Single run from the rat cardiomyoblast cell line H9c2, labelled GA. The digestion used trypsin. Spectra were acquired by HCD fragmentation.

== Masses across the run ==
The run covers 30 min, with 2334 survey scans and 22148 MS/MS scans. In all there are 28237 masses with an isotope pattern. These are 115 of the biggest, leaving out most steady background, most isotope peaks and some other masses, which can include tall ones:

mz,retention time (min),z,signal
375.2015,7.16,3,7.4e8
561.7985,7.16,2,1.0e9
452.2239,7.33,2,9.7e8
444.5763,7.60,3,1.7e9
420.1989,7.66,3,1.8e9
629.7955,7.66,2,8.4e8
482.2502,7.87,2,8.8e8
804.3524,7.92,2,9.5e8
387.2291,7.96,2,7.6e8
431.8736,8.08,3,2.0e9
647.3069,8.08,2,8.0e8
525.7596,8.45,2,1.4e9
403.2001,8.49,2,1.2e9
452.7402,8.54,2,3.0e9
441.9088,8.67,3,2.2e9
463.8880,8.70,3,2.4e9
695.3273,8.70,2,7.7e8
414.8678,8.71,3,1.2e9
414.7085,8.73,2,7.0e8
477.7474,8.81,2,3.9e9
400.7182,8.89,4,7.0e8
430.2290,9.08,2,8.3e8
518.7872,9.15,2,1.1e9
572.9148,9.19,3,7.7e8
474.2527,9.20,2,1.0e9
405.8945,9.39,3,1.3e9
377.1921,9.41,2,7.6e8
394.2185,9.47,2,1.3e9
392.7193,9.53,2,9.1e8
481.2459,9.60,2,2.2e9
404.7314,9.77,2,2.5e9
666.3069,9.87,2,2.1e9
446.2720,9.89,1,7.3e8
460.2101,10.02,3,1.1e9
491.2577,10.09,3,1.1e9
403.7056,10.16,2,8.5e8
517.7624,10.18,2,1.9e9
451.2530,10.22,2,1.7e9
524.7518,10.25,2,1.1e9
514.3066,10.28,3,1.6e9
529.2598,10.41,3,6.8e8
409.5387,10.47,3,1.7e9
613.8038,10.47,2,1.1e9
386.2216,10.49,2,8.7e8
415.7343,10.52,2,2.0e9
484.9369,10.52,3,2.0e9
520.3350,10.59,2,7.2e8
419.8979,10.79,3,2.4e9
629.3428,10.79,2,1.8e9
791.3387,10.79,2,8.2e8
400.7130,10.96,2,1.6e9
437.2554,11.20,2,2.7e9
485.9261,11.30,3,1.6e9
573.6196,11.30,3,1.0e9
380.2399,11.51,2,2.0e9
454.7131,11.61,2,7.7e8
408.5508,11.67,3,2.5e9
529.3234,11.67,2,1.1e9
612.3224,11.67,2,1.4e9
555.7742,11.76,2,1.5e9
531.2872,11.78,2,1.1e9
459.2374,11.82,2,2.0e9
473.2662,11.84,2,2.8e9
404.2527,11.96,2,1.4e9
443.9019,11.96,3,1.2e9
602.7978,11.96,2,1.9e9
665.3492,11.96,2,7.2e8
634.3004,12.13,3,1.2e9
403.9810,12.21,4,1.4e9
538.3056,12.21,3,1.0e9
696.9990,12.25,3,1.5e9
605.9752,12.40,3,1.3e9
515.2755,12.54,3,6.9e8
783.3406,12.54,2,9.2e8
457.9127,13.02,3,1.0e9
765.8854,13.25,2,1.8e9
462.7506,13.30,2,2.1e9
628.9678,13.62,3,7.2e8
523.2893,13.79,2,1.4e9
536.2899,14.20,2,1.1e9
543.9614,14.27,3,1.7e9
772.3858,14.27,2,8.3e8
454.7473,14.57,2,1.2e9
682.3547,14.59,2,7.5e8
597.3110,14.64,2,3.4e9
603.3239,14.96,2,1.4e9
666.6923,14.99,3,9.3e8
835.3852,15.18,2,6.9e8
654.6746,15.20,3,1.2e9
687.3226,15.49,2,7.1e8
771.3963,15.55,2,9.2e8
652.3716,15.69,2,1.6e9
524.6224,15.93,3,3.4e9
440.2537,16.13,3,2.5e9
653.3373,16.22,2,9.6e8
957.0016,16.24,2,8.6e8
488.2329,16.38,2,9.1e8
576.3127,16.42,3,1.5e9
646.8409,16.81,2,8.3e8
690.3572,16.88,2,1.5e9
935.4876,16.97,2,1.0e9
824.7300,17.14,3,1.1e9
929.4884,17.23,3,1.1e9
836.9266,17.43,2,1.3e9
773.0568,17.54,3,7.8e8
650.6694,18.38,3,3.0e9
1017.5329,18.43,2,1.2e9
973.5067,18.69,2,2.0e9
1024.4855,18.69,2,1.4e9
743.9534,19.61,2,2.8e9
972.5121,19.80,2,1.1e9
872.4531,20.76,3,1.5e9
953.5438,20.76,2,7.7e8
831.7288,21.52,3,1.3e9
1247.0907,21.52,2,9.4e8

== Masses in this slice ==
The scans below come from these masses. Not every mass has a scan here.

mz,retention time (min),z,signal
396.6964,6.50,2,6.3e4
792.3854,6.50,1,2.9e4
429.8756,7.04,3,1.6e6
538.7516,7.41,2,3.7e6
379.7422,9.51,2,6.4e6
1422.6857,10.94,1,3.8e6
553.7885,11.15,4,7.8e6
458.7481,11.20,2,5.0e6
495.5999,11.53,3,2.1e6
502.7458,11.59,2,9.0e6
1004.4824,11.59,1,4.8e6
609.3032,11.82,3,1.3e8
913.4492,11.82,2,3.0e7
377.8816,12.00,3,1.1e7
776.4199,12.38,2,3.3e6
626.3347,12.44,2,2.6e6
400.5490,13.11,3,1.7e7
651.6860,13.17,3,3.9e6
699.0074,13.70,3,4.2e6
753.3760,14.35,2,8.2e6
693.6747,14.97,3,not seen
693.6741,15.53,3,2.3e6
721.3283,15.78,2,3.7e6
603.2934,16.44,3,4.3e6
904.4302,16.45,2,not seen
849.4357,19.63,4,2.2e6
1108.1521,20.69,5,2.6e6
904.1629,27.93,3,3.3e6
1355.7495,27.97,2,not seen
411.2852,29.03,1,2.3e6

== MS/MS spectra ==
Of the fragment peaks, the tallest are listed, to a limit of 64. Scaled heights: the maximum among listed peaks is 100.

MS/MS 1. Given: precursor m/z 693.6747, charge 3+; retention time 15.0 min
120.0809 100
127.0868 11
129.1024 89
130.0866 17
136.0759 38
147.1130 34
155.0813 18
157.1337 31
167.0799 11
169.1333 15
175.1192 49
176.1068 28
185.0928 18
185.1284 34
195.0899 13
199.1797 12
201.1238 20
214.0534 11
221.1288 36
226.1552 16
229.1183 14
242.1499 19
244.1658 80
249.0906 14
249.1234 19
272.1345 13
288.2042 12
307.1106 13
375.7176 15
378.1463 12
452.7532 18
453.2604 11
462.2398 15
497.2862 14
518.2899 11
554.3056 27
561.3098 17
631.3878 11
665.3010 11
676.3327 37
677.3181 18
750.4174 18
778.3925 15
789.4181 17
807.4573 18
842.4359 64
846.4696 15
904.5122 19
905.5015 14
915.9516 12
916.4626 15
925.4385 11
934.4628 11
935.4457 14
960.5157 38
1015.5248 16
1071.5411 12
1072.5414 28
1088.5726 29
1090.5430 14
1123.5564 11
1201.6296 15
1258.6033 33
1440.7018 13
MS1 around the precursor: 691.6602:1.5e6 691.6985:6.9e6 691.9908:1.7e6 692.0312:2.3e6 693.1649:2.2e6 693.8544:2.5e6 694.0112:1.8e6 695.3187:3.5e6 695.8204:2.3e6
Top candidate: FTM[+15.9949]PSLKGEGPELDVSMPK
Chance of being right: 99%
Other candidates: -
Peak identities: {"120.0809": "immonium F", "129.1024": "y1-H2O+", "130.0866": "y1-NH3+", "147.1130": "y1+", "221.1288": "a2+", "226.1552": "y2-H2O+", "244.1658": "y2+", "249.1234": "b2+", "378.1463": "b3-H2O+", "462.2398": "y4+", "561.3098": "y5+", "676.3327": "y6+", "789.4181": "y7+", "842.4359": "y16++", "915.9516": "y17++", "1015.5248": "y9+", "1072.5414": "y10+", "1258.6033": "y12+"}
Likely co-fragmented peptide: ALLQNNTLTELR (2+), giving y1+ 175.1192, b2+ 185.1284, y2+ 288.2042, y4+ 518.2899, y7+ 846.4696, y8+ 960.5157, y9+ 1088.5726

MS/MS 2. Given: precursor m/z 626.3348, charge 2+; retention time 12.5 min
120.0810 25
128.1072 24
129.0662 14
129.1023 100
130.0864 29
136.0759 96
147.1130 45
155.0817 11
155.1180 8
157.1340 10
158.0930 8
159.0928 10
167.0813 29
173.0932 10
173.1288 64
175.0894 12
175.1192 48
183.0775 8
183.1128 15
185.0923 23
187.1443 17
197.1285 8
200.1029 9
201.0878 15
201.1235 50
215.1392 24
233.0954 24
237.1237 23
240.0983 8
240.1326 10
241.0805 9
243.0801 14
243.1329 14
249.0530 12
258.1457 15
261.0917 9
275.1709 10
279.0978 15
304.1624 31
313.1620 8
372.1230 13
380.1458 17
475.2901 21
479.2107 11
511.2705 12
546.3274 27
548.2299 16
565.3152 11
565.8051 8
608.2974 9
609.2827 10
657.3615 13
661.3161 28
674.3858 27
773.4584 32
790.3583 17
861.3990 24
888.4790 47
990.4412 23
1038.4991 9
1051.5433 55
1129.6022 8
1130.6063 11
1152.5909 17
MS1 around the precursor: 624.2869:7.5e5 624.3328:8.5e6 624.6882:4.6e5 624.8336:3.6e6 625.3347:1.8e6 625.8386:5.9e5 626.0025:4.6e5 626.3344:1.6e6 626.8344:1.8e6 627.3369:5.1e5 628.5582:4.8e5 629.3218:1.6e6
Top candidate: VTYDVQASLQK
Chance of being right: 99%
Other candidates: -
Peak identities: {"129.1023": "y1-H2O+", "130.0864": "y1-NH3+", "136.0759": "immonium Y", "147.1130": "y1+", "173.1288": "a2+", "183.1128": "b2-H2O+", "200.1029": "int. QA", "201.1235": "b2+", "258.1457": "y2-NH3+", "275.1709": "y2+", "279.0978": "int. YD", "380.1458": "int. TYD", "475.2901": "y4+", "479.2107": "b4+", "546.3274": "y5+", "657.3615": "y6-NH3+", "674.3858": "y6+", "773.4584": "y7+", "888.4790": "y8+", "1051.5433": "y9+", "1152.5909": "y10+"}
Likely co-fragmented peptide: EMEAELEDER (2+), giving y1+ 175.1192, b2+ 261.0917, y2+ 304.1624, y4+ 548.2299, y5+ 661.3161, y6+ 790.3583, y7+ 861.3990, y8+ 990.4412

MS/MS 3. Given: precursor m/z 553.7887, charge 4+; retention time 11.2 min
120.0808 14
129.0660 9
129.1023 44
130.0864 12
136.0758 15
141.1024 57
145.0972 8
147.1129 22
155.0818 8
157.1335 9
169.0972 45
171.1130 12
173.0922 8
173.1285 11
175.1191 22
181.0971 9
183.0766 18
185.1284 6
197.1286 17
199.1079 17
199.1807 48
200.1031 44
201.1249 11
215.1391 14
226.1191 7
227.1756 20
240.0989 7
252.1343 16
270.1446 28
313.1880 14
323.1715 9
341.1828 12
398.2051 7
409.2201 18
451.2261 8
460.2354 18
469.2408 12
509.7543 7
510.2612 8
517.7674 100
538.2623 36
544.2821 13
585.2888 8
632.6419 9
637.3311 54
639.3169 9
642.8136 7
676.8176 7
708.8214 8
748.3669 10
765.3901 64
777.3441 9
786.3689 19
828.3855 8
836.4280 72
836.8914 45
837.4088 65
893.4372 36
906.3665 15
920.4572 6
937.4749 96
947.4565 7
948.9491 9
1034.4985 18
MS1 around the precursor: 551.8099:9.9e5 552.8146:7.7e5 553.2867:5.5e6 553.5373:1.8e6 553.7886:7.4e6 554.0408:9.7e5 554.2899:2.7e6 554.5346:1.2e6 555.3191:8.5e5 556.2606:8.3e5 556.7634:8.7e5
Top candidate: ILAQITGTEHLKESENDNAK as its M+1 isotope
Chance of being right: 90%
Other candidates: -
Peak identities: {"129.1023": "y1-H2O+", "130.0864": "y1-NH3+", "147.1129": "y1+", "199.1807": "a2+", "201.1249": "y2-NH3+", "227.1756": "b2+", "642.8136": "y11++", "777.3441": "y7+", "786.3689": "y14++", "828.3855": "y15-NH3++", "836.8914": "y15++", "893.4372": "y16++", "948.9491": "y17-NH3++"}

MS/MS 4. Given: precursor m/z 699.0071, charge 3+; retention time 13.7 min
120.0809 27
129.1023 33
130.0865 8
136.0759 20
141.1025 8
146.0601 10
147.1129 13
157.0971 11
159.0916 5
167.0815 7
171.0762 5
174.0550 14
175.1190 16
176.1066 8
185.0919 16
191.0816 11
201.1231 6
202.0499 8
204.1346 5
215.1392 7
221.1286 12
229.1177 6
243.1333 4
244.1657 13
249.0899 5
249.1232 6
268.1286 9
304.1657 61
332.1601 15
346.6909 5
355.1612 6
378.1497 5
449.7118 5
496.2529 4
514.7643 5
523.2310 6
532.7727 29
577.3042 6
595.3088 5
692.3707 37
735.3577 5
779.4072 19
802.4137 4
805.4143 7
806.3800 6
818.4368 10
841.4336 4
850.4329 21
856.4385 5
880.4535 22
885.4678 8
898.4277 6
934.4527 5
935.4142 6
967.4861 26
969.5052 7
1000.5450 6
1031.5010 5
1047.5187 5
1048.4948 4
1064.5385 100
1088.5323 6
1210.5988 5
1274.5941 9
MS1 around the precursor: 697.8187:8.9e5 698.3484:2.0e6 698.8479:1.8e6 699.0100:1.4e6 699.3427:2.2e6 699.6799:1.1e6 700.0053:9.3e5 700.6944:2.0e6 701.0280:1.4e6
Compared with scan 1, this peptide measures about 16.00 Da heavier. Shared peaks include that scan's b2+, y1+ and y2+. Moved by the same mass: that scan's y5+ to 577.3042, y7+ to 805.4143, y9+ to 1031.5010, y10+ to 1088.5323, y12+ to 1274.5941.
Top candidate: FTM[+15.9949]PSLKGEGPELDVSM[+15.9949]PK
Chance of being right: 99%
Other candidates: -
Peak identities: {"120.0809": "immonium F", "129.1023": "y1-H2O+", "130.0865": "y1-NH3+", "147.1129": "y1+", "221.1286": "a2+", "244.1657": "y2+", "249.1232": "b2+", "332.1601": "b3-CH4SO+", "378.1497": "b3-H2O+", "577.3042": "y5+", "805.4143": "y7+", "818.4368": "y16-CH4SO++", "841.4336": "y16-H2O++", "850.4329": "y16++", "934.4527": "y8+", "1031.5010": "y9+", "1088.5323": "y10+", "1210.5988": "y12-CH4SO+", "1274.5941": "y12+"}

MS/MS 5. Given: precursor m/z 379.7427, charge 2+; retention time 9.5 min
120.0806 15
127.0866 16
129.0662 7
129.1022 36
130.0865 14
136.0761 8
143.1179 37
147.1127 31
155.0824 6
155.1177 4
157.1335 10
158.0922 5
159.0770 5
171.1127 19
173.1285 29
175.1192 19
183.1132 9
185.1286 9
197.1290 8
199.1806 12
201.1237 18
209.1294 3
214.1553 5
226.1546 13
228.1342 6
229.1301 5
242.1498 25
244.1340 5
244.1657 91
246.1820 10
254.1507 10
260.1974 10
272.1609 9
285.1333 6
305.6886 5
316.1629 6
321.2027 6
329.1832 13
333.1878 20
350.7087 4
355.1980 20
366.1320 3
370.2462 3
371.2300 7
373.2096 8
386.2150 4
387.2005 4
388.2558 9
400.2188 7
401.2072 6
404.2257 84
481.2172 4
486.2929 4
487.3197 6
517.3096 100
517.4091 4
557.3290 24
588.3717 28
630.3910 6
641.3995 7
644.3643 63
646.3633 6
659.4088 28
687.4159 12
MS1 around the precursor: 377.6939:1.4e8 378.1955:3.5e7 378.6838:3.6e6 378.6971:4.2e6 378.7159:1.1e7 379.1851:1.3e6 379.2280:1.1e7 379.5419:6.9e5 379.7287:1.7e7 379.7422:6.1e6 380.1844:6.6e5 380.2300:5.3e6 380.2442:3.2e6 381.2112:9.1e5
Top candidate: VATVQIK
Chance of being right: 99%
Other candidates: -
Peak identities: {"129.1022": "y1-H2O+", "130.0865": "y1-NH3+", "143.1179": "a2+", "147.1127": "y1+", "171.1127": "b2+", "244.1657": "y4++", "254.1507": "b3-H2O+", "260.1974": "y2+", "272.1609": "b3+", "321.2027": "y6-H2O++", "329.1832": "int. TVQ", "370.2462": "y3-H2O+", "371.2300": "b4+", "388.2558": "y3+", "400.2188": "int. ATVQ", "487.3197": "y4+", "588.3717": "y5+", "641.3995": "y6-H2O+", "659.4088": "y6+"}

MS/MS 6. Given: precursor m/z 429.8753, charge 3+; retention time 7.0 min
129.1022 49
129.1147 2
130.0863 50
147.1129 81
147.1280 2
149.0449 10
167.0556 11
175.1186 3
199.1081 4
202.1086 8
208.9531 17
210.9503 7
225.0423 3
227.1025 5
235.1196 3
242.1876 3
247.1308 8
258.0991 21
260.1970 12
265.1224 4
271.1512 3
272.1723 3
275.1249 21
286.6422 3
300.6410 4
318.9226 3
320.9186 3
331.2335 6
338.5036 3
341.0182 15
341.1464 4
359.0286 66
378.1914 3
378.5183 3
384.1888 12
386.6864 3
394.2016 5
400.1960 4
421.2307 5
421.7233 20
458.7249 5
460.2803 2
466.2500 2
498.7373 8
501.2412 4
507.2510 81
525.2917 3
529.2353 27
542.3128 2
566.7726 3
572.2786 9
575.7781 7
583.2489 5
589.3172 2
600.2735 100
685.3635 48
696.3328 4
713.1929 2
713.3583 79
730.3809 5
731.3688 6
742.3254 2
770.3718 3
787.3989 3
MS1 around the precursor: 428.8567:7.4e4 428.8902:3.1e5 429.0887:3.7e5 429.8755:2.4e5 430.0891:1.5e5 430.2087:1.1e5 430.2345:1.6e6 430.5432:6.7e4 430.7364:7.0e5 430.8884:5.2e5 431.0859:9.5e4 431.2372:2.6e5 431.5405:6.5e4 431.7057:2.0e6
Top candidate: HHPENMGGRPR
Chance of being right: 99%
Other candidates: -
Peak identities: {"129.1147": "immonium R", "175.1186": "y1+", "247.1308": "a2+", "272.1723": "y2+", "275.1249": "b2+", "338.5036": "y9+++", "384.1888": "y10+++", "394.2016": "y7++", "458.7249": "y8++", "498.7373": "y9-NH3++", "507.2510": "y9++", "525.2917": "y5-NH3+", "542.3128": "y5+", "566.7726": "y10-H2O++", "575.7781": "y10++", "770.3718": "y7-NH3+", "787.3989": "y7+"}
Likely co-fragmented peptide: NREEAIK (2+), giving y1+ 147.1129, y2+ 260.1970, b2+ 271.1512, y3+ 331.2335, b3+ 400.1960, b4+ 529.2353, y5+ 589.3172, b5+ 600.2735, b6+ 713.3583

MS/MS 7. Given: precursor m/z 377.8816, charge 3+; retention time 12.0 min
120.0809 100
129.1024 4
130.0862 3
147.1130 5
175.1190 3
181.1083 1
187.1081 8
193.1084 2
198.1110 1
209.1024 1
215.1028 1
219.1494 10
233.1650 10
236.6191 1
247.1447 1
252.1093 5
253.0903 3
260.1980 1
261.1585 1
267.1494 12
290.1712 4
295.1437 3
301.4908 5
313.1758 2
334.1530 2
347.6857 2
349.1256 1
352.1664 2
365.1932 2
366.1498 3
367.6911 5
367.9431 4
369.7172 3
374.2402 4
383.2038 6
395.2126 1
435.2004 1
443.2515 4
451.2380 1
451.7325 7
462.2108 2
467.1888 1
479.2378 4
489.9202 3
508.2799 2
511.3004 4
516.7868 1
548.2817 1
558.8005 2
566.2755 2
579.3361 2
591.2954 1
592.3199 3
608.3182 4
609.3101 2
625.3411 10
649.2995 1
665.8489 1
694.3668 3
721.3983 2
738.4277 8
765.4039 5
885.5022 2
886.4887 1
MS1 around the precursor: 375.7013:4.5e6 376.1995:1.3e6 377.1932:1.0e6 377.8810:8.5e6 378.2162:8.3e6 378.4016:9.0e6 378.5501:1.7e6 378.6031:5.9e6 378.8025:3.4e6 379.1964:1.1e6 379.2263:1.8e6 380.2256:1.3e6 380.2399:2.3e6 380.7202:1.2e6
Top candidate: VFFINHNIK
Chance of being right: 99%
Other candidates: -
Peak identities: {"120.0809": "immonium F", "129.1024": "y1-H2O+", "130.0862": "y1-NH3+", "147.1130": "y1+", "219.1494": "a2+", "233.1650": "int. FI-CO", "247.1447": "b2+", "252.1093": "int. NH", "260.1980": "y2+", "261.1585": "int. FI", "267.1494": "int. FF-CO", "295.1437": "int. FF", "313.1758": "y5++", "365.1932": "int. INH", "366.1498": "int. NHN", "369.7172": "y6++", "374.2402": "y3+", "443.2515": "y7++", "479.2378": "int. INHN", "511.3004": "y4+", "516.7868": "y8++", "608.3182": "y5-NH3+", "625.3411": "y5+", "721.3983": "y6-NH3+", "738.4277": "y6+", "885.5022": "y7+"}

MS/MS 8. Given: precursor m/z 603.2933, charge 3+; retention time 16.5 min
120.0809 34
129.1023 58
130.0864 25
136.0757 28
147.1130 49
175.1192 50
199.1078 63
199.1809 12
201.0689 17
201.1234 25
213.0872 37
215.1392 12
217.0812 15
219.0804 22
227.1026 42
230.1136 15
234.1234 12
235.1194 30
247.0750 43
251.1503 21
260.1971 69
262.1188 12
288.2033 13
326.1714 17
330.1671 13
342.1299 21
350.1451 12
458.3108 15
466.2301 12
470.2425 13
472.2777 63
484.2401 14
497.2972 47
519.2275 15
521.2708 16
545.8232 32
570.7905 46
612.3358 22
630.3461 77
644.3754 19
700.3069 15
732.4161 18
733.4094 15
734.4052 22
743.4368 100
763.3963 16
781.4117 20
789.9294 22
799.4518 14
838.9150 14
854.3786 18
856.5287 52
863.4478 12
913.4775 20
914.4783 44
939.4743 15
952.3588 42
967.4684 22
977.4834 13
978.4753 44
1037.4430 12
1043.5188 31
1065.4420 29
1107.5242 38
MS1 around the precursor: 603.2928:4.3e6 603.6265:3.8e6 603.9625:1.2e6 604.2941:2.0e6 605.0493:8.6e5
Top candidate: MDIDRS[+79.9663]PGLLGTPDLK
Chance of being right: 95%
Other candidates: -
Peak identities: {"129.1023": "y1-H2O+", "130.0864": "y1-NH3+", "147.1130": "y1+", "199.1078": "int. TP", "213.0872": "int. PD", "219.0804": "a2+", "247.0750": "b2+", "260.1971": "y2+", "326.1714": "int. PDL", "472.2777": "y4+", "484.2401": "b9-H3PO4++", "521.2708": "y14+++", "612.3358": "y6-H2O+", "630.3461": "y6+", "700.3069": "b6-H3PO4+", "732.4161": "y14-H3PO4++", "743.4368": "y7+", "781.4117": "y14++", "789.9294": "y15-H3PO4++", "838.9150": "y15++", "854.3786": "b8-H3PO4+", "952.3588": "b8+", "967.4684": "b9-H3PO4+", "1037.4430": "a9+", "1065.4420": "b9+"}

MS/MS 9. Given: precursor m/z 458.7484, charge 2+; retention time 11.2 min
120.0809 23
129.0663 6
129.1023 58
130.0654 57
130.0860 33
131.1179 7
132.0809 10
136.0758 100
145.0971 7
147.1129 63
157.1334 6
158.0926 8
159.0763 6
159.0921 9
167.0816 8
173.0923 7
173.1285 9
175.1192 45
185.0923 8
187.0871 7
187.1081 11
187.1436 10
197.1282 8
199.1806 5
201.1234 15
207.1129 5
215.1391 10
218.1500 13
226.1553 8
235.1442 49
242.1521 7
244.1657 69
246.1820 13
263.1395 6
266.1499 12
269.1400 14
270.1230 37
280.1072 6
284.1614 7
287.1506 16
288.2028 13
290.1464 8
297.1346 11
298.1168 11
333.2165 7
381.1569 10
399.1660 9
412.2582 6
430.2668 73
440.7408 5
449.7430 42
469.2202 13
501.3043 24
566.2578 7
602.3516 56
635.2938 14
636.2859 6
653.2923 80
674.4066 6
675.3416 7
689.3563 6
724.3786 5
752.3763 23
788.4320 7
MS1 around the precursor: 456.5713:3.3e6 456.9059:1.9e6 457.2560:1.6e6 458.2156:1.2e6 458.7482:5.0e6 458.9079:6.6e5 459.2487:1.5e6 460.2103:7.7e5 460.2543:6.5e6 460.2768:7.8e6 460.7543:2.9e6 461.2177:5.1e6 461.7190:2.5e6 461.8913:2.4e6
Top candidate: QWTAPSVK
Chance of being right: 99%
Other candidates: -
Peak identities: {"129.1023": "y1-H2O+", "130.0860": "y1-NH3+", "145.0971": "int. TA-CO", "147.1129": "y1+", "159.0921": "immonium W", "167.0816": "int. PS-H2O", "173.0923": "int. TA", "185.0923": "int. PS", "187.1081": "int. SV", "242.1521": "y5-H2O++", "246.1820": "y2+", "266.1499": "int. PSV-H2O", "284.1614": "int. PSV", "287.1506": "a2+", "297.1346": "b2-H2O+", "298.1168": "b2-NH3+", "333.2165": "y3+", "399.1660": "b3-NH3+", "412.2582": "y4-H2O+", "430.2668": "y4+", "449.7430": "parent-H2O++", "469.2202": "b4-H2O+", "501.3043": "y5+", "602.3516": "y6+", "752.3763": "b7-H2O+", "788.4320": "y7+"}

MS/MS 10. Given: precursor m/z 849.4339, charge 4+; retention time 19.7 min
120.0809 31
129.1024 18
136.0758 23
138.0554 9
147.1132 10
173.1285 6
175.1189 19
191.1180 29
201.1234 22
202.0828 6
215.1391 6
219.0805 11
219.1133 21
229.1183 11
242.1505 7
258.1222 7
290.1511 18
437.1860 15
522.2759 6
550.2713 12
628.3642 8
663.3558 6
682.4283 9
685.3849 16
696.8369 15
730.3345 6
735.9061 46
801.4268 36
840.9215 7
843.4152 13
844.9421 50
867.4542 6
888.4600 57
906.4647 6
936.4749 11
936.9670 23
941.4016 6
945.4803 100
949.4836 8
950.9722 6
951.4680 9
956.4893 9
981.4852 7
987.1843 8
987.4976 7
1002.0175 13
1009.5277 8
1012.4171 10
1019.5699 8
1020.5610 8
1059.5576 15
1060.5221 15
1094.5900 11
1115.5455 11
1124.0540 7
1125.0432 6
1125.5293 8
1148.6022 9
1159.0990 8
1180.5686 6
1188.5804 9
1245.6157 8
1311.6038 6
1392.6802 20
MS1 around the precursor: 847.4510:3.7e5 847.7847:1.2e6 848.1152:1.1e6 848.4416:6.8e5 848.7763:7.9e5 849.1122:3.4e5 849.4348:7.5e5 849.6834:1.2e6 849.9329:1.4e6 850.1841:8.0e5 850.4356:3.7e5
Top candidate: AFAM[+15.9949]IIDKLEEDINSSMTNSTAASRPPVTLR
Chance of being right: 99%
Other candidates: -
Peak identities: {"120.0809": "immonium F", "173.1285": "int. VT-CO", "175.1189": "y1+", "191.1180": "a2+", "201.1234": "int. VT", "202.0828": "int. NS", "215.1391": "int. TL", "219.0805": "int. AM[+15.9949]", "219.1133": "b2+", "229.1183": "int. ID", "290.1511": "b3+", "437.1860": "b4+", "522.2759": "a5+", "550.2713": "b5+", "628.3642": "y12++", "663.3558": "b6+", "682.4283": "y6+", "685.3849": "y13++", "696.8369": "b12++", "735.9061": "y14++", "801.4268": "y15++", "844.9421": "y16++", "888.4600": "y17++", "936.4749": "y18-H2O++", "936.9670": "y18-NH3++", "945.4803": "y18++", "1002.0175": "y19++", "1019.5699": "b9+", "1115.5455": "y21-NH3++", "1124.0540": "y21++", "1148.6022": "b10+", "1188.5804": "y22++", "1392.6802": "b12+"}

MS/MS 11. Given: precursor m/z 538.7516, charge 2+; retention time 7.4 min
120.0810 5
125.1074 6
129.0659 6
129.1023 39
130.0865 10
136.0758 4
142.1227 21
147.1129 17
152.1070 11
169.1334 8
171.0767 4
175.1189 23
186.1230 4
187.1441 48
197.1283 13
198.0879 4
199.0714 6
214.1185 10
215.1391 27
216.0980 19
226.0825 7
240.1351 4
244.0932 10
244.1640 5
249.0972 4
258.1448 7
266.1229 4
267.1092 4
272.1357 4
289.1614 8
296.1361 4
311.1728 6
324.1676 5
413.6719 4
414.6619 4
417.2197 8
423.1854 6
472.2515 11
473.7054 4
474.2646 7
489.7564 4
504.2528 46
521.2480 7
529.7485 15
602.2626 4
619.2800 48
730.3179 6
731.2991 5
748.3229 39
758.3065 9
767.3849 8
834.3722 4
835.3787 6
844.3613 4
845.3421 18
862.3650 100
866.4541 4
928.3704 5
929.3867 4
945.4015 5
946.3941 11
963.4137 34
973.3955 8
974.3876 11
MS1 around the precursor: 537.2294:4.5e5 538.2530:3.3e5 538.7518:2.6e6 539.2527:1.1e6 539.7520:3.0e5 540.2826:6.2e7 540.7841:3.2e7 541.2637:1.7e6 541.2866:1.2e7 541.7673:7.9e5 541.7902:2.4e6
Top candidate: LTNEDSQNR
Chance of being right: 99%
Other candidates: -
Peak identities: {"175.1189": "y1+", "187.1441": "a2+", "197.1283": "b2-H2O+", "198.0879": "int. TN-H2O", "215.1391": "b2+", "216.0980": "int. TN", "226.0825": "int. NE-H2O", "244.0932": "int. NE", "272.1357": "y2-NH3+", "289.1614": "y2+", "311.1728": "b3-H2O+", "417.2197": "y3+", "504.2528": "y4+", "529.7485": "parent-H2O++", "619.2800": "y5+", "730.3179": "y6-H2O+", "731.2991": "y6-NH3+", "748.3229": "y6+", "844.3613": "y7-H2O+", "845.3421": "y7-NH3+", "862.3650": "y7+", "945.4015": "y8-H2O+", "946.3941": "y8-NH3+", "963.4137": "y8+"}

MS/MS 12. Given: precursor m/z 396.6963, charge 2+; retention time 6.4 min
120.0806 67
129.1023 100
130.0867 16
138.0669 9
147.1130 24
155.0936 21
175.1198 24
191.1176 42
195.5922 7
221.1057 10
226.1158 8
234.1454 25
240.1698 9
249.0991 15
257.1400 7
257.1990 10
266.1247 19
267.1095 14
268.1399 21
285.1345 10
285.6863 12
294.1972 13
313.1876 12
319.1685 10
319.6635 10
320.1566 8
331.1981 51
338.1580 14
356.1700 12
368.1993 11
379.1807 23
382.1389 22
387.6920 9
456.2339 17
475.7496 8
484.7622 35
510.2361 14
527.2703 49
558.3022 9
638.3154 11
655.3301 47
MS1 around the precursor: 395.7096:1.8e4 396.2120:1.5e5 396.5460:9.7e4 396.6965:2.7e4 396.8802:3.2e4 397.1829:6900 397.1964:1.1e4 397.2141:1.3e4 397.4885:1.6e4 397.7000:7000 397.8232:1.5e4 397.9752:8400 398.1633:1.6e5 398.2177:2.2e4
Top candidate: HQAHGSR
Chance of being right: 99%
Other candidates: -
Peak identities: {"175.1198": "y1+", "249.0991": "b2-NH3+", "266.1247": "b2+", "387.6920": "parent-H2O++", "456.2339": "y4+", "527.2703": "y5+", "655.3301": "y6+"}

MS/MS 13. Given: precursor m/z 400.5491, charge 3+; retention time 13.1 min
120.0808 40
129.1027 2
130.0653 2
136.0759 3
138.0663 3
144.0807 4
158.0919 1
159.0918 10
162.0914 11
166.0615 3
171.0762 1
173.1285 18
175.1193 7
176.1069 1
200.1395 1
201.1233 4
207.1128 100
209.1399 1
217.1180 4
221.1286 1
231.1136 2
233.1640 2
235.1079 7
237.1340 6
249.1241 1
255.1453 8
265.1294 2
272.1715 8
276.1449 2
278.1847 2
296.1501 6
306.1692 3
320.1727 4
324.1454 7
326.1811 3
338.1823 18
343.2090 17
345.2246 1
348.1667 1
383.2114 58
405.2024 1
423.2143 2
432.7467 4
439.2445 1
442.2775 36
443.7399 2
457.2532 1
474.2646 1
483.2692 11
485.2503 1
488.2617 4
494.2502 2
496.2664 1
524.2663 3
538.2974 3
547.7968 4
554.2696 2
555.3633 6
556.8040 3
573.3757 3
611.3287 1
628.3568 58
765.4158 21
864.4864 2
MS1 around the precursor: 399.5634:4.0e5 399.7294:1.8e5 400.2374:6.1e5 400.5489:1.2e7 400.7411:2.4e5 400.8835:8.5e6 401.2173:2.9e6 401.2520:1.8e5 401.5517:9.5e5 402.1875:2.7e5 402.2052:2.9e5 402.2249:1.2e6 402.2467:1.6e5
Top candidate: SFTVHWVAPR
Chance of being right: 99%
Other candidates: -
Peak identities: {"120.0808": "immonium F", "158.0919": "y1-NH3+", "159.0918": "immonium W", "173.1285": "int. TV-CO", "175.1193": "y1+", "201.1233": "int. TV", "207.1128": "a2+", "209.1399": "int. VH-CO", "221.1286": "int. FT-CO", "231.1136": "int. FT-H2O", "235.1079": "b2+", "237.1340": "int. VH", "249.1241": "int. FT", "255.1453": "y2-NH3+", "272.1715": "y2+", "296.1501": "int. HW-CO", "306.1692": "y5-NH3++", "320.1727": "int. TVH-H2O", "324.1454": "int. HW", "326.1811": "y3-NH3+", "338.1823": "int. TVH", "343.2090": "y3+", "383.2114": "y6++", "423.2143": "int. VHW", "432.7467": "y7++", "442.2775": "y4+", "474.2646": "y8-H2O++", "483.2692": "y8++", "485.2503": "int. FTVH", "494.2502": "int. HWVA", "547.7968": "y9-H2O++", "554.2696": "b5-H2O+", "556.8040": "y9++", "611.3287": "y5-NH3+", "628.3568": "y5+", "765.4158": "y6+", "864.4864": "y7+"}

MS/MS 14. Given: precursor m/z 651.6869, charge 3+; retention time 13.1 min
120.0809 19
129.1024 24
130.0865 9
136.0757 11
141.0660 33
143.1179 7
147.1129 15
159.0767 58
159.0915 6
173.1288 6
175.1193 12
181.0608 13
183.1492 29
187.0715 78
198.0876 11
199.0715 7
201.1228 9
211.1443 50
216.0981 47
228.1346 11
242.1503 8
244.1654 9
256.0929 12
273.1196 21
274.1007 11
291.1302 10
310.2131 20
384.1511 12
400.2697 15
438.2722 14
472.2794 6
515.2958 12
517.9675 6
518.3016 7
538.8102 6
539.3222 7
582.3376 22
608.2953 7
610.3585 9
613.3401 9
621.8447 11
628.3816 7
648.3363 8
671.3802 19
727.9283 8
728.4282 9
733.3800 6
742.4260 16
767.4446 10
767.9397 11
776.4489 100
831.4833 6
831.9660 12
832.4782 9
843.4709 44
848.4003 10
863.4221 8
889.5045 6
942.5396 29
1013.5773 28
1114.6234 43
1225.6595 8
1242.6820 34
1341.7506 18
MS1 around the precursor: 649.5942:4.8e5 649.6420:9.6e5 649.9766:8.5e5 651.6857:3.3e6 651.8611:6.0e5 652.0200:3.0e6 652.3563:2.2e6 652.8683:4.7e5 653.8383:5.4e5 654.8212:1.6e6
Top candidate: GESQPLVQTAVTNIDRPK
Chance of being right: 99%
Other candidates: -
Peak identities: {"129.1024": "y1-H2O+", "130.0865": "y1-NH3+", "147.1129": "y1+", "159.0767": "a2+", "173.1288": "int. VT-CO", "183.1492": "int. PL-CO", "187.0715": "b2+", "198.0876": "int. SQ-H2O", "201.1228": "int. VT", "211.1443": "int. PL", "216.0981": "int. SQ", "228.1346": "int. VQ", "244.1654": "y2+", "256.0929": "b3-H2O+", "274.1007": "b3+", "310.2131": "int. PLV", "384.1511": "b4-H2O+", "400.2697": "y3+", "438.2722": "int. QPLV", "515.2958": "y4+", "539.3222": "int. PLVQT", "610.3585": "int. PLVQTA", "621.8447": "y11++", "628.3816": "y5+", "671.3802": "y12++", "727.9283": "y13++", "728.4282": "y13++ isotope", "742.4260": "y6+", "767.4446": "y14-H2O++", "767.9397": "y14-NH3++", "776.4489": "y14++", "831.9660": "y15-NH3++", "843.4709": "y7+", "942.5396": "y8+", "1013.5773": "y9+", "1114.6234": "y10+", "1225.6595": "y11-NH3+", "1242.6820": "y11+", "1341.7506": "y12+"}

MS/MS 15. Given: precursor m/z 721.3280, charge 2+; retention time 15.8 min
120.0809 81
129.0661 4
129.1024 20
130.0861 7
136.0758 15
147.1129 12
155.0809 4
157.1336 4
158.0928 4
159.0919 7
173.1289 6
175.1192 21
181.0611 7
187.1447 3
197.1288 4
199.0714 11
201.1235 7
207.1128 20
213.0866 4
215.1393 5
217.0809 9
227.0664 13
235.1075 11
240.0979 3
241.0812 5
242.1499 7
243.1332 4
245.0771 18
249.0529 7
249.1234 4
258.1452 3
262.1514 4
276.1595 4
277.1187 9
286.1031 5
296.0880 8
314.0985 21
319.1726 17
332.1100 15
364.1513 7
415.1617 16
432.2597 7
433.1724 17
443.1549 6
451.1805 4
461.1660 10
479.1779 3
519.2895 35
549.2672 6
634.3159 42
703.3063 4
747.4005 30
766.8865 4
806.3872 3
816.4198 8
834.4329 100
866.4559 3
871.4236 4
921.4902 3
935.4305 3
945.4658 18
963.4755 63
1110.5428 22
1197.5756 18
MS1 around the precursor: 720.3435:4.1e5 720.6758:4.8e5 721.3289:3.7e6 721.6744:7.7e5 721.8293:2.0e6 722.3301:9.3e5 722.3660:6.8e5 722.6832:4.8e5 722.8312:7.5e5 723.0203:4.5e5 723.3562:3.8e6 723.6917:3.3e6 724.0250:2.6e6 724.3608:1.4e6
Top candidate: EDSFESLDSLGSR
Chance of being right: 99%
Other candidates: -
Peak identities: {"120.0809": "immonium F", "158.0928": "y1-NH3+", "173.1289": "int. SL-CO", "175.1192": "y1+", "201.1235": "int. SL", "207.1128": "int. SF-CO", "217.0809": "a2+", "227.0664": "b2-H2O+", "235.1075": "int. SF", "245.0771": "b2+", "249.1234": "int. FE-CO", "258.1452": "int. SLG", "262.1514": "y2+", "277.1187": "int. FE", "314.0985": "b3-H2O+", "319.1726": "y3+", "332.1100": "b3+", "364.1513": "int. SFE", "432.2597": "y4+", "451.1805": "a4+", "461.1660": "b4-H2O+", "479.1779": "b4+", "519.2895": "y5+", "634.3159": "y6+", "747.4005": "y7+", "816.4198": "y8-H2O+", "834.4329": "y8+", "945.4658": "y9-H2O+", "963.4755": "y9+", "1110.5428": "y10+", "1197.5756": "y11+"}

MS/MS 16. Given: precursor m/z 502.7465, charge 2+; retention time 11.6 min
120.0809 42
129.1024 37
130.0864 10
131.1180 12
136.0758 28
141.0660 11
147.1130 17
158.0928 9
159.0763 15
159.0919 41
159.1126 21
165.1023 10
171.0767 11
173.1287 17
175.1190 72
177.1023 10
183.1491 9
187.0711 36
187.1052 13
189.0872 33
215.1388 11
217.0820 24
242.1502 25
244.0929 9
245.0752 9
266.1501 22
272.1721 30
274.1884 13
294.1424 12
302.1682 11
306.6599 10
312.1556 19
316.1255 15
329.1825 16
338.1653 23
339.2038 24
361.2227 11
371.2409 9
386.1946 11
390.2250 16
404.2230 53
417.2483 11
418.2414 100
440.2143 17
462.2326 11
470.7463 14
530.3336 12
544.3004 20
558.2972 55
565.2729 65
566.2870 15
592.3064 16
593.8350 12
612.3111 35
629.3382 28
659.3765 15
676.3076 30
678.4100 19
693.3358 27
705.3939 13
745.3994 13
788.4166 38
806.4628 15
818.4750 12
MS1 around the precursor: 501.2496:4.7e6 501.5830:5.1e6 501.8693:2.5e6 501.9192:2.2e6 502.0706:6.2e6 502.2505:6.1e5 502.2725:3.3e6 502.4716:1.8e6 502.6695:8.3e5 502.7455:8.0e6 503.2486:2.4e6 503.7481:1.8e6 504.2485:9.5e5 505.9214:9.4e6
Top candidate: SEEELLER
Chance of being right: 85%
Other candidates: -
Peak identities: {"158.0928": "y1-NH3+", "175.1190": "y1+", "189.0872": "a2+", "217.0820": "b2+", "386.1946": "y6-NH3++", "417.2483": "y3+", "530.3336": "y4+", "659.3765": "y5+", "788.4166": "y6+"}

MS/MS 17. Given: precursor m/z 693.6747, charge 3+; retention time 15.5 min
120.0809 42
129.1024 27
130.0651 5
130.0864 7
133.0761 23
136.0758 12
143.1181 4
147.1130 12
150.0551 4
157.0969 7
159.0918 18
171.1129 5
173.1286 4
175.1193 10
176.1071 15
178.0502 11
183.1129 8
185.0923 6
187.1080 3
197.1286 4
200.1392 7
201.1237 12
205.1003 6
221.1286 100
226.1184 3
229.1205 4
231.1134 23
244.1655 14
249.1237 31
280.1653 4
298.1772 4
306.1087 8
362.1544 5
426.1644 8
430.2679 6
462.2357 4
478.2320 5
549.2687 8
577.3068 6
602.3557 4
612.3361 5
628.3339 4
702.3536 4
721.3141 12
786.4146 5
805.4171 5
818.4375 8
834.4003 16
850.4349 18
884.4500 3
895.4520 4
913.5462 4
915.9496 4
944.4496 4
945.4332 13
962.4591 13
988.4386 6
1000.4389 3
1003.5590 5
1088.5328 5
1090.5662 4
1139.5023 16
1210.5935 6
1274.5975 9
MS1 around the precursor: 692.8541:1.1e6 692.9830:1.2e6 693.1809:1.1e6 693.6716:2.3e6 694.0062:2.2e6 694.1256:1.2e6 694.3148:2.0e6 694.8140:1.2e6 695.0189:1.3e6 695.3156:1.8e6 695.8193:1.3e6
Same precursor as scan 1. A modification may sit on another residue here, which would move the fragments between the two sites. The peaks in common include that scan's b2+, y1+, y2+ and y17++.
Top candidate: FTMPSLKGEGPELDVSM[+15.9949]PK
Chance of being right: 99%
Other candidates: -
Peak identities: {"120.0809": "immonium F", "129.1024": "y1-H2O+", "130.0864": "y1-NH3+", "147.1130": "y1+", "157.0969": "int. PS-CO", "173.1286": "int. SL-CO", "183.1129": "int. SL-H2O", "185.0923": "int. PS", "187.1080": "int. VS", "201.1237": "int. SL", "221.1286": "a2+", "229.1205": "int. LD", "231.1134": "b2-H2O+", "244.1655": "y2+", "249.1237": "b2+", "280.1653": "int. PSL-H2O", "298.1772": "int. PSL", "362.1544": "b3-H2O+", "478.2320": "y4+", "577.3068": "y5+", "612.3361": "int. PSLKGE", "628.3339": "y6-CH4SO+", "805.4171": "b7+", "818.4375": "y16-CH4SO++", "850.4349": "y16++", "915.9496": "y17++", "1088.5328": "y10+", "1210.5935": "y12-CH4SO+", "1274.5975": "b12+"}

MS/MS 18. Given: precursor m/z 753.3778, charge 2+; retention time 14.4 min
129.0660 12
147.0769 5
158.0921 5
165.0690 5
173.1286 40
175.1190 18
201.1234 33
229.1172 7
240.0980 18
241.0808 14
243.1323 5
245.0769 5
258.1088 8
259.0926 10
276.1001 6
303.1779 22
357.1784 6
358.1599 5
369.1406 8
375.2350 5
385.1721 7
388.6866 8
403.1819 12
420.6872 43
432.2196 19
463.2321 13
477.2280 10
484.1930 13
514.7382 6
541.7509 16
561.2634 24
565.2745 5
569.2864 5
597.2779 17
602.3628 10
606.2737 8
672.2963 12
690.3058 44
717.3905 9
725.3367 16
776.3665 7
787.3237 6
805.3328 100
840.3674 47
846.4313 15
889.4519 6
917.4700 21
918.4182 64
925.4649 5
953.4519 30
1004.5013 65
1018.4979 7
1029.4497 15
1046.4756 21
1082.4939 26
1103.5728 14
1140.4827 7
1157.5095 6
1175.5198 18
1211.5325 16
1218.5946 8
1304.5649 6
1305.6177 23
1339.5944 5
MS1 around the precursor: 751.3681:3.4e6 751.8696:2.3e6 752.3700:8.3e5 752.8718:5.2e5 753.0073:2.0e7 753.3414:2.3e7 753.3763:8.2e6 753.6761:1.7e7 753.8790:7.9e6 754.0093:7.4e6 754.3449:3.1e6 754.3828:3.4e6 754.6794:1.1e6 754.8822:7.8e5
Top candidate: SLSDVSAEDVQSLR
Chance of being right: 99%
Other candidates: -
Peak identities: {"158.0921": "y1-NH3+", "173.1286": "a2+", "175.1190": "y1+", "201.1234": "b2+", "375.2350": "y3+", "385.1721": "b4-H2O+", "403.1819": "b4+", "602.3628": "y5+", "717.3905": "y6+", "846.4313": "y7+", "917.4700": "y8+", "1004.5013": "y9+", "1103.5728": "y10+", "1218.5946": "y11+", "1305.6177": "y12+"}

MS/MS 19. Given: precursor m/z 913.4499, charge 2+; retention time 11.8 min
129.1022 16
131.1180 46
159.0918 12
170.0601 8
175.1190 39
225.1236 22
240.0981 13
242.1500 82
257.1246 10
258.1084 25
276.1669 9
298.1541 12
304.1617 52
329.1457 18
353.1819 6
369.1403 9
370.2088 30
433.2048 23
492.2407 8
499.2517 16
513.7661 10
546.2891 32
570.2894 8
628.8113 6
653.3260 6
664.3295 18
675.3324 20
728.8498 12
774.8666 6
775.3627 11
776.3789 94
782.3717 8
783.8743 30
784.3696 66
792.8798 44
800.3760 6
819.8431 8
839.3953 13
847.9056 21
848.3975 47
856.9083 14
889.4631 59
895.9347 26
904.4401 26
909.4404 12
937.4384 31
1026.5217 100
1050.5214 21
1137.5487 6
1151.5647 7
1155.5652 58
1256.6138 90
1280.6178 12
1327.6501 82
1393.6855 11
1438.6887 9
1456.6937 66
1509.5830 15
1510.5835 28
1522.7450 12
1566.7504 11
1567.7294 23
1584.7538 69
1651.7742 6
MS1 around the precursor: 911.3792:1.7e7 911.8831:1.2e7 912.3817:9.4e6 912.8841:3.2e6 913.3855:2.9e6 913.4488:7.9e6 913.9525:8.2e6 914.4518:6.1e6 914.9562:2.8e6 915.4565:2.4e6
Top candidate: LQQEATEHITEIEER
Chance of being right: 99%
Other candidates: -
Peak identities: {"175.1190": "y1+", "225.1236": "b2-NH3+", "240.0981": "int. QE-H2O", "242.1500": "b2+", "257.1246": "int. QQ", "258.1084": "int. QE", "304.1617": "y2+", "329.1457": "int. QEA", "353.1819": "b3-NH3+", "370.2088": "b3+", "433.2048": "y3+", "499.2517": "b4+", "513.7661": "y8++", "546.2891": "y4+", "570.2894": "b5+", "628.8113": "y10++", "653.3260": "b6-H2O+", "664.3295": "y11++", "675.3324": "y5+", "728.8498": "y12++", "776.3789": "y6+", "782.3717": "b7-H2O+", "783.8743": "y13-H2O++", "784.3696": "y13-NH3++", "792.8798": "y13++", "800.3760": "b7+", "847.9056": "y14-H2O++", "848.3975": "y14-NH3++", "856.9083": "y14++", "889.4631": "y7+", "904.4401": "parent-H2O++", "909.4404": "a8+", "937.4384": "b8+", "1026.5217": "y8+", "1050.5214": "b9+", "1137.5487": "y9-H2O+", "1151.5647": "b10+", "1155.5652": "y9+", "1256.6138": "y10+", "1280.6178": "b11+", "1327.6501": "y11+", "1393.6855": "b12+", "1438.6887": "y12-H2O+", "1456.6937": "y12+", "1522.7450": "b13+", "1566.7504": "y13-H2O+", "1567.7294": "y13-NH3+", "1584.7538": "y13+", "1651.7742": "b14+"}

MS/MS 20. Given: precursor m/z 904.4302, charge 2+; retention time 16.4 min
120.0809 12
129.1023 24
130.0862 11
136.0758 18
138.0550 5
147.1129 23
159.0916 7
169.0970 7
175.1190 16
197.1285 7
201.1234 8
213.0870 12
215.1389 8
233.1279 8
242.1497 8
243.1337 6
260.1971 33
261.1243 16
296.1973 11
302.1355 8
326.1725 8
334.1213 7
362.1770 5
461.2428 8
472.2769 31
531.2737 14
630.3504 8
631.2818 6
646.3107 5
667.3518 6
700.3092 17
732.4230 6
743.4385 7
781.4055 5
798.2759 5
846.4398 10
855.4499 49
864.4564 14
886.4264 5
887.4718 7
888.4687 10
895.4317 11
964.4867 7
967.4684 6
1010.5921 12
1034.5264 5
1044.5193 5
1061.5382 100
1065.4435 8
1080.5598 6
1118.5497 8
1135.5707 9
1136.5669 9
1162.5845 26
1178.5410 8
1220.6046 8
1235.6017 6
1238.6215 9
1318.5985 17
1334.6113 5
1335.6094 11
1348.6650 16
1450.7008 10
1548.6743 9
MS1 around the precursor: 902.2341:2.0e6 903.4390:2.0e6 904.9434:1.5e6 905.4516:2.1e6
Same neutral mass as scan 8, in a different charge state and at about the same time. Shared peaks include scan 8's b9+, y1+, y2+, y4+, y6+, y7+ and y14++.
Top candidate: MDIDRS[+79.9663]PGLLGTPDLK
Chance of being right: 90%
Other candidates: -
Peak identities: {"129.1023": "y1-H2O+", "130.0862": "y1-NH3+", "147.1129": "y1+", "260.1971": "y2+", "326.1725": "int. PDL", "472.2769": "y4+", "630.3504": "y6+", "631.2818": "b5+", "667.3518": "y12++", "700.3092": "b6-H3PO4+", "732.4230": "y14-H3PO4++", "743.4385": "y7+", "781.4055": "y14++", "798.2759": "b6+", "855.4499": "parent-H3PO4++", "895.4317": "parent-H2O++", "967.4684": "b9-H3PO4+", "1010.5921": "y10+", "1065.4435": "b9+", "1080.5598": "b10-H3PO4+", "1178.5410": "b10+", "1238.6215": "b12-H3PO4+", "1318.5985": "b12-H2O+", "1450.7008": "b14-H3PO4+", "1548.6743": "b14+"}

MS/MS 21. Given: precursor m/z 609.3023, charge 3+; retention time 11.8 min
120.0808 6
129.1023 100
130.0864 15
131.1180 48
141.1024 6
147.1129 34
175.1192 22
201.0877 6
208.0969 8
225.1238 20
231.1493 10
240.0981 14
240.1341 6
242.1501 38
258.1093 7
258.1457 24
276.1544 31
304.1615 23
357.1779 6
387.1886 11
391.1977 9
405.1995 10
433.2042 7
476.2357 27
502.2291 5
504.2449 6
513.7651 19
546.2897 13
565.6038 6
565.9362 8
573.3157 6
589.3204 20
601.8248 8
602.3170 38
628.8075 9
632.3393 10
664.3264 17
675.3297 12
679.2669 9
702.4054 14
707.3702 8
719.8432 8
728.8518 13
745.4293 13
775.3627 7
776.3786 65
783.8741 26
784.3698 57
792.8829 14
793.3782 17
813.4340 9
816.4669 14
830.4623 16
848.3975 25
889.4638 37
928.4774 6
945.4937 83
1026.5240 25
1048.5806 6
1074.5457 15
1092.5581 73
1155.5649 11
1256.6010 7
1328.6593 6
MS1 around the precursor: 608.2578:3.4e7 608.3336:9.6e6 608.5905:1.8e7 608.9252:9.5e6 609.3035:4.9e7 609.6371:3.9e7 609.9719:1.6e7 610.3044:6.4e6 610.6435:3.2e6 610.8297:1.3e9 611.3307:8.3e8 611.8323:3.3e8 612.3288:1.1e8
Same neutral mass as scan 19, at another charge and at about the same time. The peaks in common include that scan's y7+, y8+, y8++, y9+, y10++, y11++, y12++ and y13++.
Top candidate: LQQEATEHITEIEER
Chance of being right: 99%
Other candidates: -
Peak identities: {"175.1192": "y1+", "225.1238": "b2-NH3+", "242.1501": "b2+", "304.1615": "y2+", "433.2042": "y3+", "513.7651": "y8++", "546.2897": "y4+", "628.8075": "y10++", "664.3264": "y11++", "675.3297": "y5+", "719.8432": "y12-H2O++", "728.8518": "y12++", "776.3786": "y6+", "783.8741": "y13-H2O++", "784.3698": "y13-NH3++", "792.8829": "y13++", "793.3782": "y13++ isotope", "848.3975": "y14-NH3++", "889.4638": "y7+", "1026.5240": "y8+", "1155.5649": "y9+"}

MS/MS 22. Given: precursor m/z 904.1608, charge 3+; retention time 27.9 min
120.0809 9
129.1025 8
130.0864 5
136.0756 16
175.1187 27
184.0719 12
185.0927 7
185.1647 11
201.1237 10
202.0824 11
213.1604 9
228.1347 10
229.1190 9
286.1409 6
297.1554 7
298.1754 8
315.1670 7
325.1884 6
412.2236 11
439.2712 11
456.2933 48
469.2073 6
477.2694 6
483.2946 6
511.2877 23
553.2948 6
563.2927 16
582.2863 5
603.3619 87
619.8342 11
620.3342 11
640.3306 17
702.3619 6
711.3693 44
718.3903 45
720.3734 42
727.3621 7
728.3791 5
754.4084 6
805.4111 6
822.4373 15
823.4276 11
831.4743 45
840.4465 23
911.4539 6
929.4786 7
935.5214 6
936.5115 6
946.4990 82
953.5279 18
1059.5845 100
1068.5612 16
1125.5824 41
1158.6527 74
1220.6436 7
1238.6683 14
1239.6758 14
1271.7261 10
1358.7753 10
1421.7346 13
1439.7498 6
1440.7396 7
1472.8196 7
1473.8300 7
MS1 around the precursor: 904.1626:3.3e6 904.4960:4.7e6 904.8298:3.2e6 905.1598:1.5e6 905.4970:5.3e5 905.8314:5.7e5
Top candidate: SPINVESLLDGLNSLVLDLDFPALR
Chance of being right: 95%
Other candidates: -
Peak identities: {"120.0809": "immonium F", "175.1187": "y1+", "184.0719": "int. NS-H2O", "185.0927": "b2+", "185.1647": "int. LV-CO", "201.1237": "int. SL", "202.0824": "int. NS", "213.1604": "int. LV", "228.1347": "int. IN", "229.1190": "int. VE", "286.1409": "int. LDG", "297.1554": "int. LNS-H2O", "298.1754": "b3+", "315.1670": "int. LNS", "325.1884": "int. PIN", "412.2236": "b4+", "439.2712": "y4-NH3+", "456.2933": "y4+", "483.2946": "a5+", "511.2877": "b5+", "553.2948": "int. PINVE", "603.3619": "y5+", "640.3306": "b6+", "718.3903": "y6+", "727.3621": "b7+", "822.4373": "b8-H2O+", "823.4276": "b8-NH3+", "831.4743": "y7+", "840.4465": "b8+", "929.4786": "y8-NH3+", "935.5214": "b9-H2O+", "936.5115": "b9-NH3+", "946.4990": "y8+", "953.5279": "b9+", "1059.5845": "y9+", "1068.5612": "b10+", "1125.5824": "b11+", "1158.6527": "y10+", "1220.6436": "b12-H2O+", "1238.6683": "b12+", "1239.6758": "b12+ isotope", "1271.7261": "y11+", "1358.7753": "y12+", "1421.7346": "b14-H2O+", "1439.7498": "b14+", "1472.8196": "y13+", "1473.8300": "y13+ isotope"}

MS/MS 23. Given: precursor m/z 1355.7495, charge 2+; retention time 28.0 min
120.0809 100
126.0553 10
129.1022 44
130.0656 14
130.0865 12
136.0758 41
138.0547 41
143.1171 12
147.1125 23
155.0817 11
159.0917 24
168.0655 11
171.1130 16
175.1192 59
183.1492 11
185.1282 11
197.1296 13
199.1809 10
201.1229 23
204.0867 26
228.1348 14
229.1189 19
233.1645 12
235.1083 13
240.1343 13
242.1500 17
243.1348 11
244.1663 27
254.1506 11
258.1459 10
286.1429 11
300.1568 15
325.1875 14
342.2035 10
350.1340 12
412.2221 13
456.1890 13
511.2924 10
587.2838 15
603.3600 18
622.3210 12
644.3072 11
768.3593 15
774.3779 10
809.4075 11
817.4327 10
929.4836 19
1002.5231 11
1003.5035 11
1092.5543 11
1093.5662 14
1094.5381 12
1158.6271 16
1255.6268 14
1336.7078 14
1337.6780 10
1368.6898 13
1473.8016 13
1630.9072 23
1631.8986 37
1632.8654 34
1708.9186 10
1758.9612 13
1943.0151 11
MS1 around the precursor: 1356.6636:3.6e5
The same neutral mass as scan 22, in a different charge state and at about the same time. The peaks in common include scan 22's b4+, b5+, y1+ and y5+.
Top candidate: SPINVESLLDGLNSLVLDLDFPALR
Chance of being right: 60%
Other candidates: -
Peak identities: {"120.0809": "immonium F", "175.1192": "y1+", "325.1875": "int. PIN", "342.2035": "int. LLD", "412.2221": "b4+", "511.2924": "b5+", "603.3600": "y5+", "622.3210": "b6-H2O+", "929.4836": "y8-NH3+"}

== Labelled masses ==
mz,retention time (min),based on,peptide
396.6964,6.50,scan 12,HQAHGSR
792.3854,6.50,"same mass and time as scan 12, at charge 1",HQAHGSR
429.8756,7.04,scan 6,HHPENMGGRPR
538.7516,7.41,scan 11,LTNEDSQNR
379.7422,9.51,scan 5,VATVQIK
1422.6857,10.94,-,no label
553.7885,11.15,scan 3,ILAQITGTEHLKESENDNAK as its M+1 isotope
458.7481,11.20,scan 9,QWTAPSVK
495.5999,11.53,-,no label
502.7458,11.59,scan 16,SEEELLER
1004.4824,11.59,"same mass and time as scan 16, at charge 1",SEEELLER
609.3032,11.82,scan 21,LQQEATEHITEIEER
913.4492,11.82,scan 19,LQQEATEHITEIEER
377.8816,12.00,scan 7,VFFINHNIK
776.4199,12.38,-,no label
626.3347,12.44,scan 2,VTYDVQASLQK
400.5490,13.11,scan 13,SFTVHWVAPR
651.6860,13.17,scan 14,GESQPLVQTAVTNIDRPK
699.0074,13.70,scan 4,FTM[+15.9949]PSLKGEGPELDVSM[+15.9949]PK
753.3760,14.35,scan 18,SLSDVSAEDVQSLR
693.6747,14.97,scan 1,FTM[+15.9949]PSLKGEGPELDVSMPK
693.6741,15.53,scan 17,FTMPSLKGEGPELDVSM[+15.9949]PK
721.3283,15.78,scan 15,EDSFESLDSLGSR
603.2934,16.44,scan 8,MDIDRS[+79.9663]PGLLGTPDLK
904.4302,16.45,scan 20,MDIDRS[+79.9663]PGLLGTPDLK
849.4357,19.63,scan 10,AFAM[+15.9949]IIDKLEEDINSSMTNSTAASRPPVTLR
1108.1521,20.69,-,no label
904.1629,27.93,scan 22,SPINVESLLDGLNSLVLDLDFPALR
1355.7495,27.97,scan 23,SPINVESLLDGLNSLVLDLDFPALR (uncertain)
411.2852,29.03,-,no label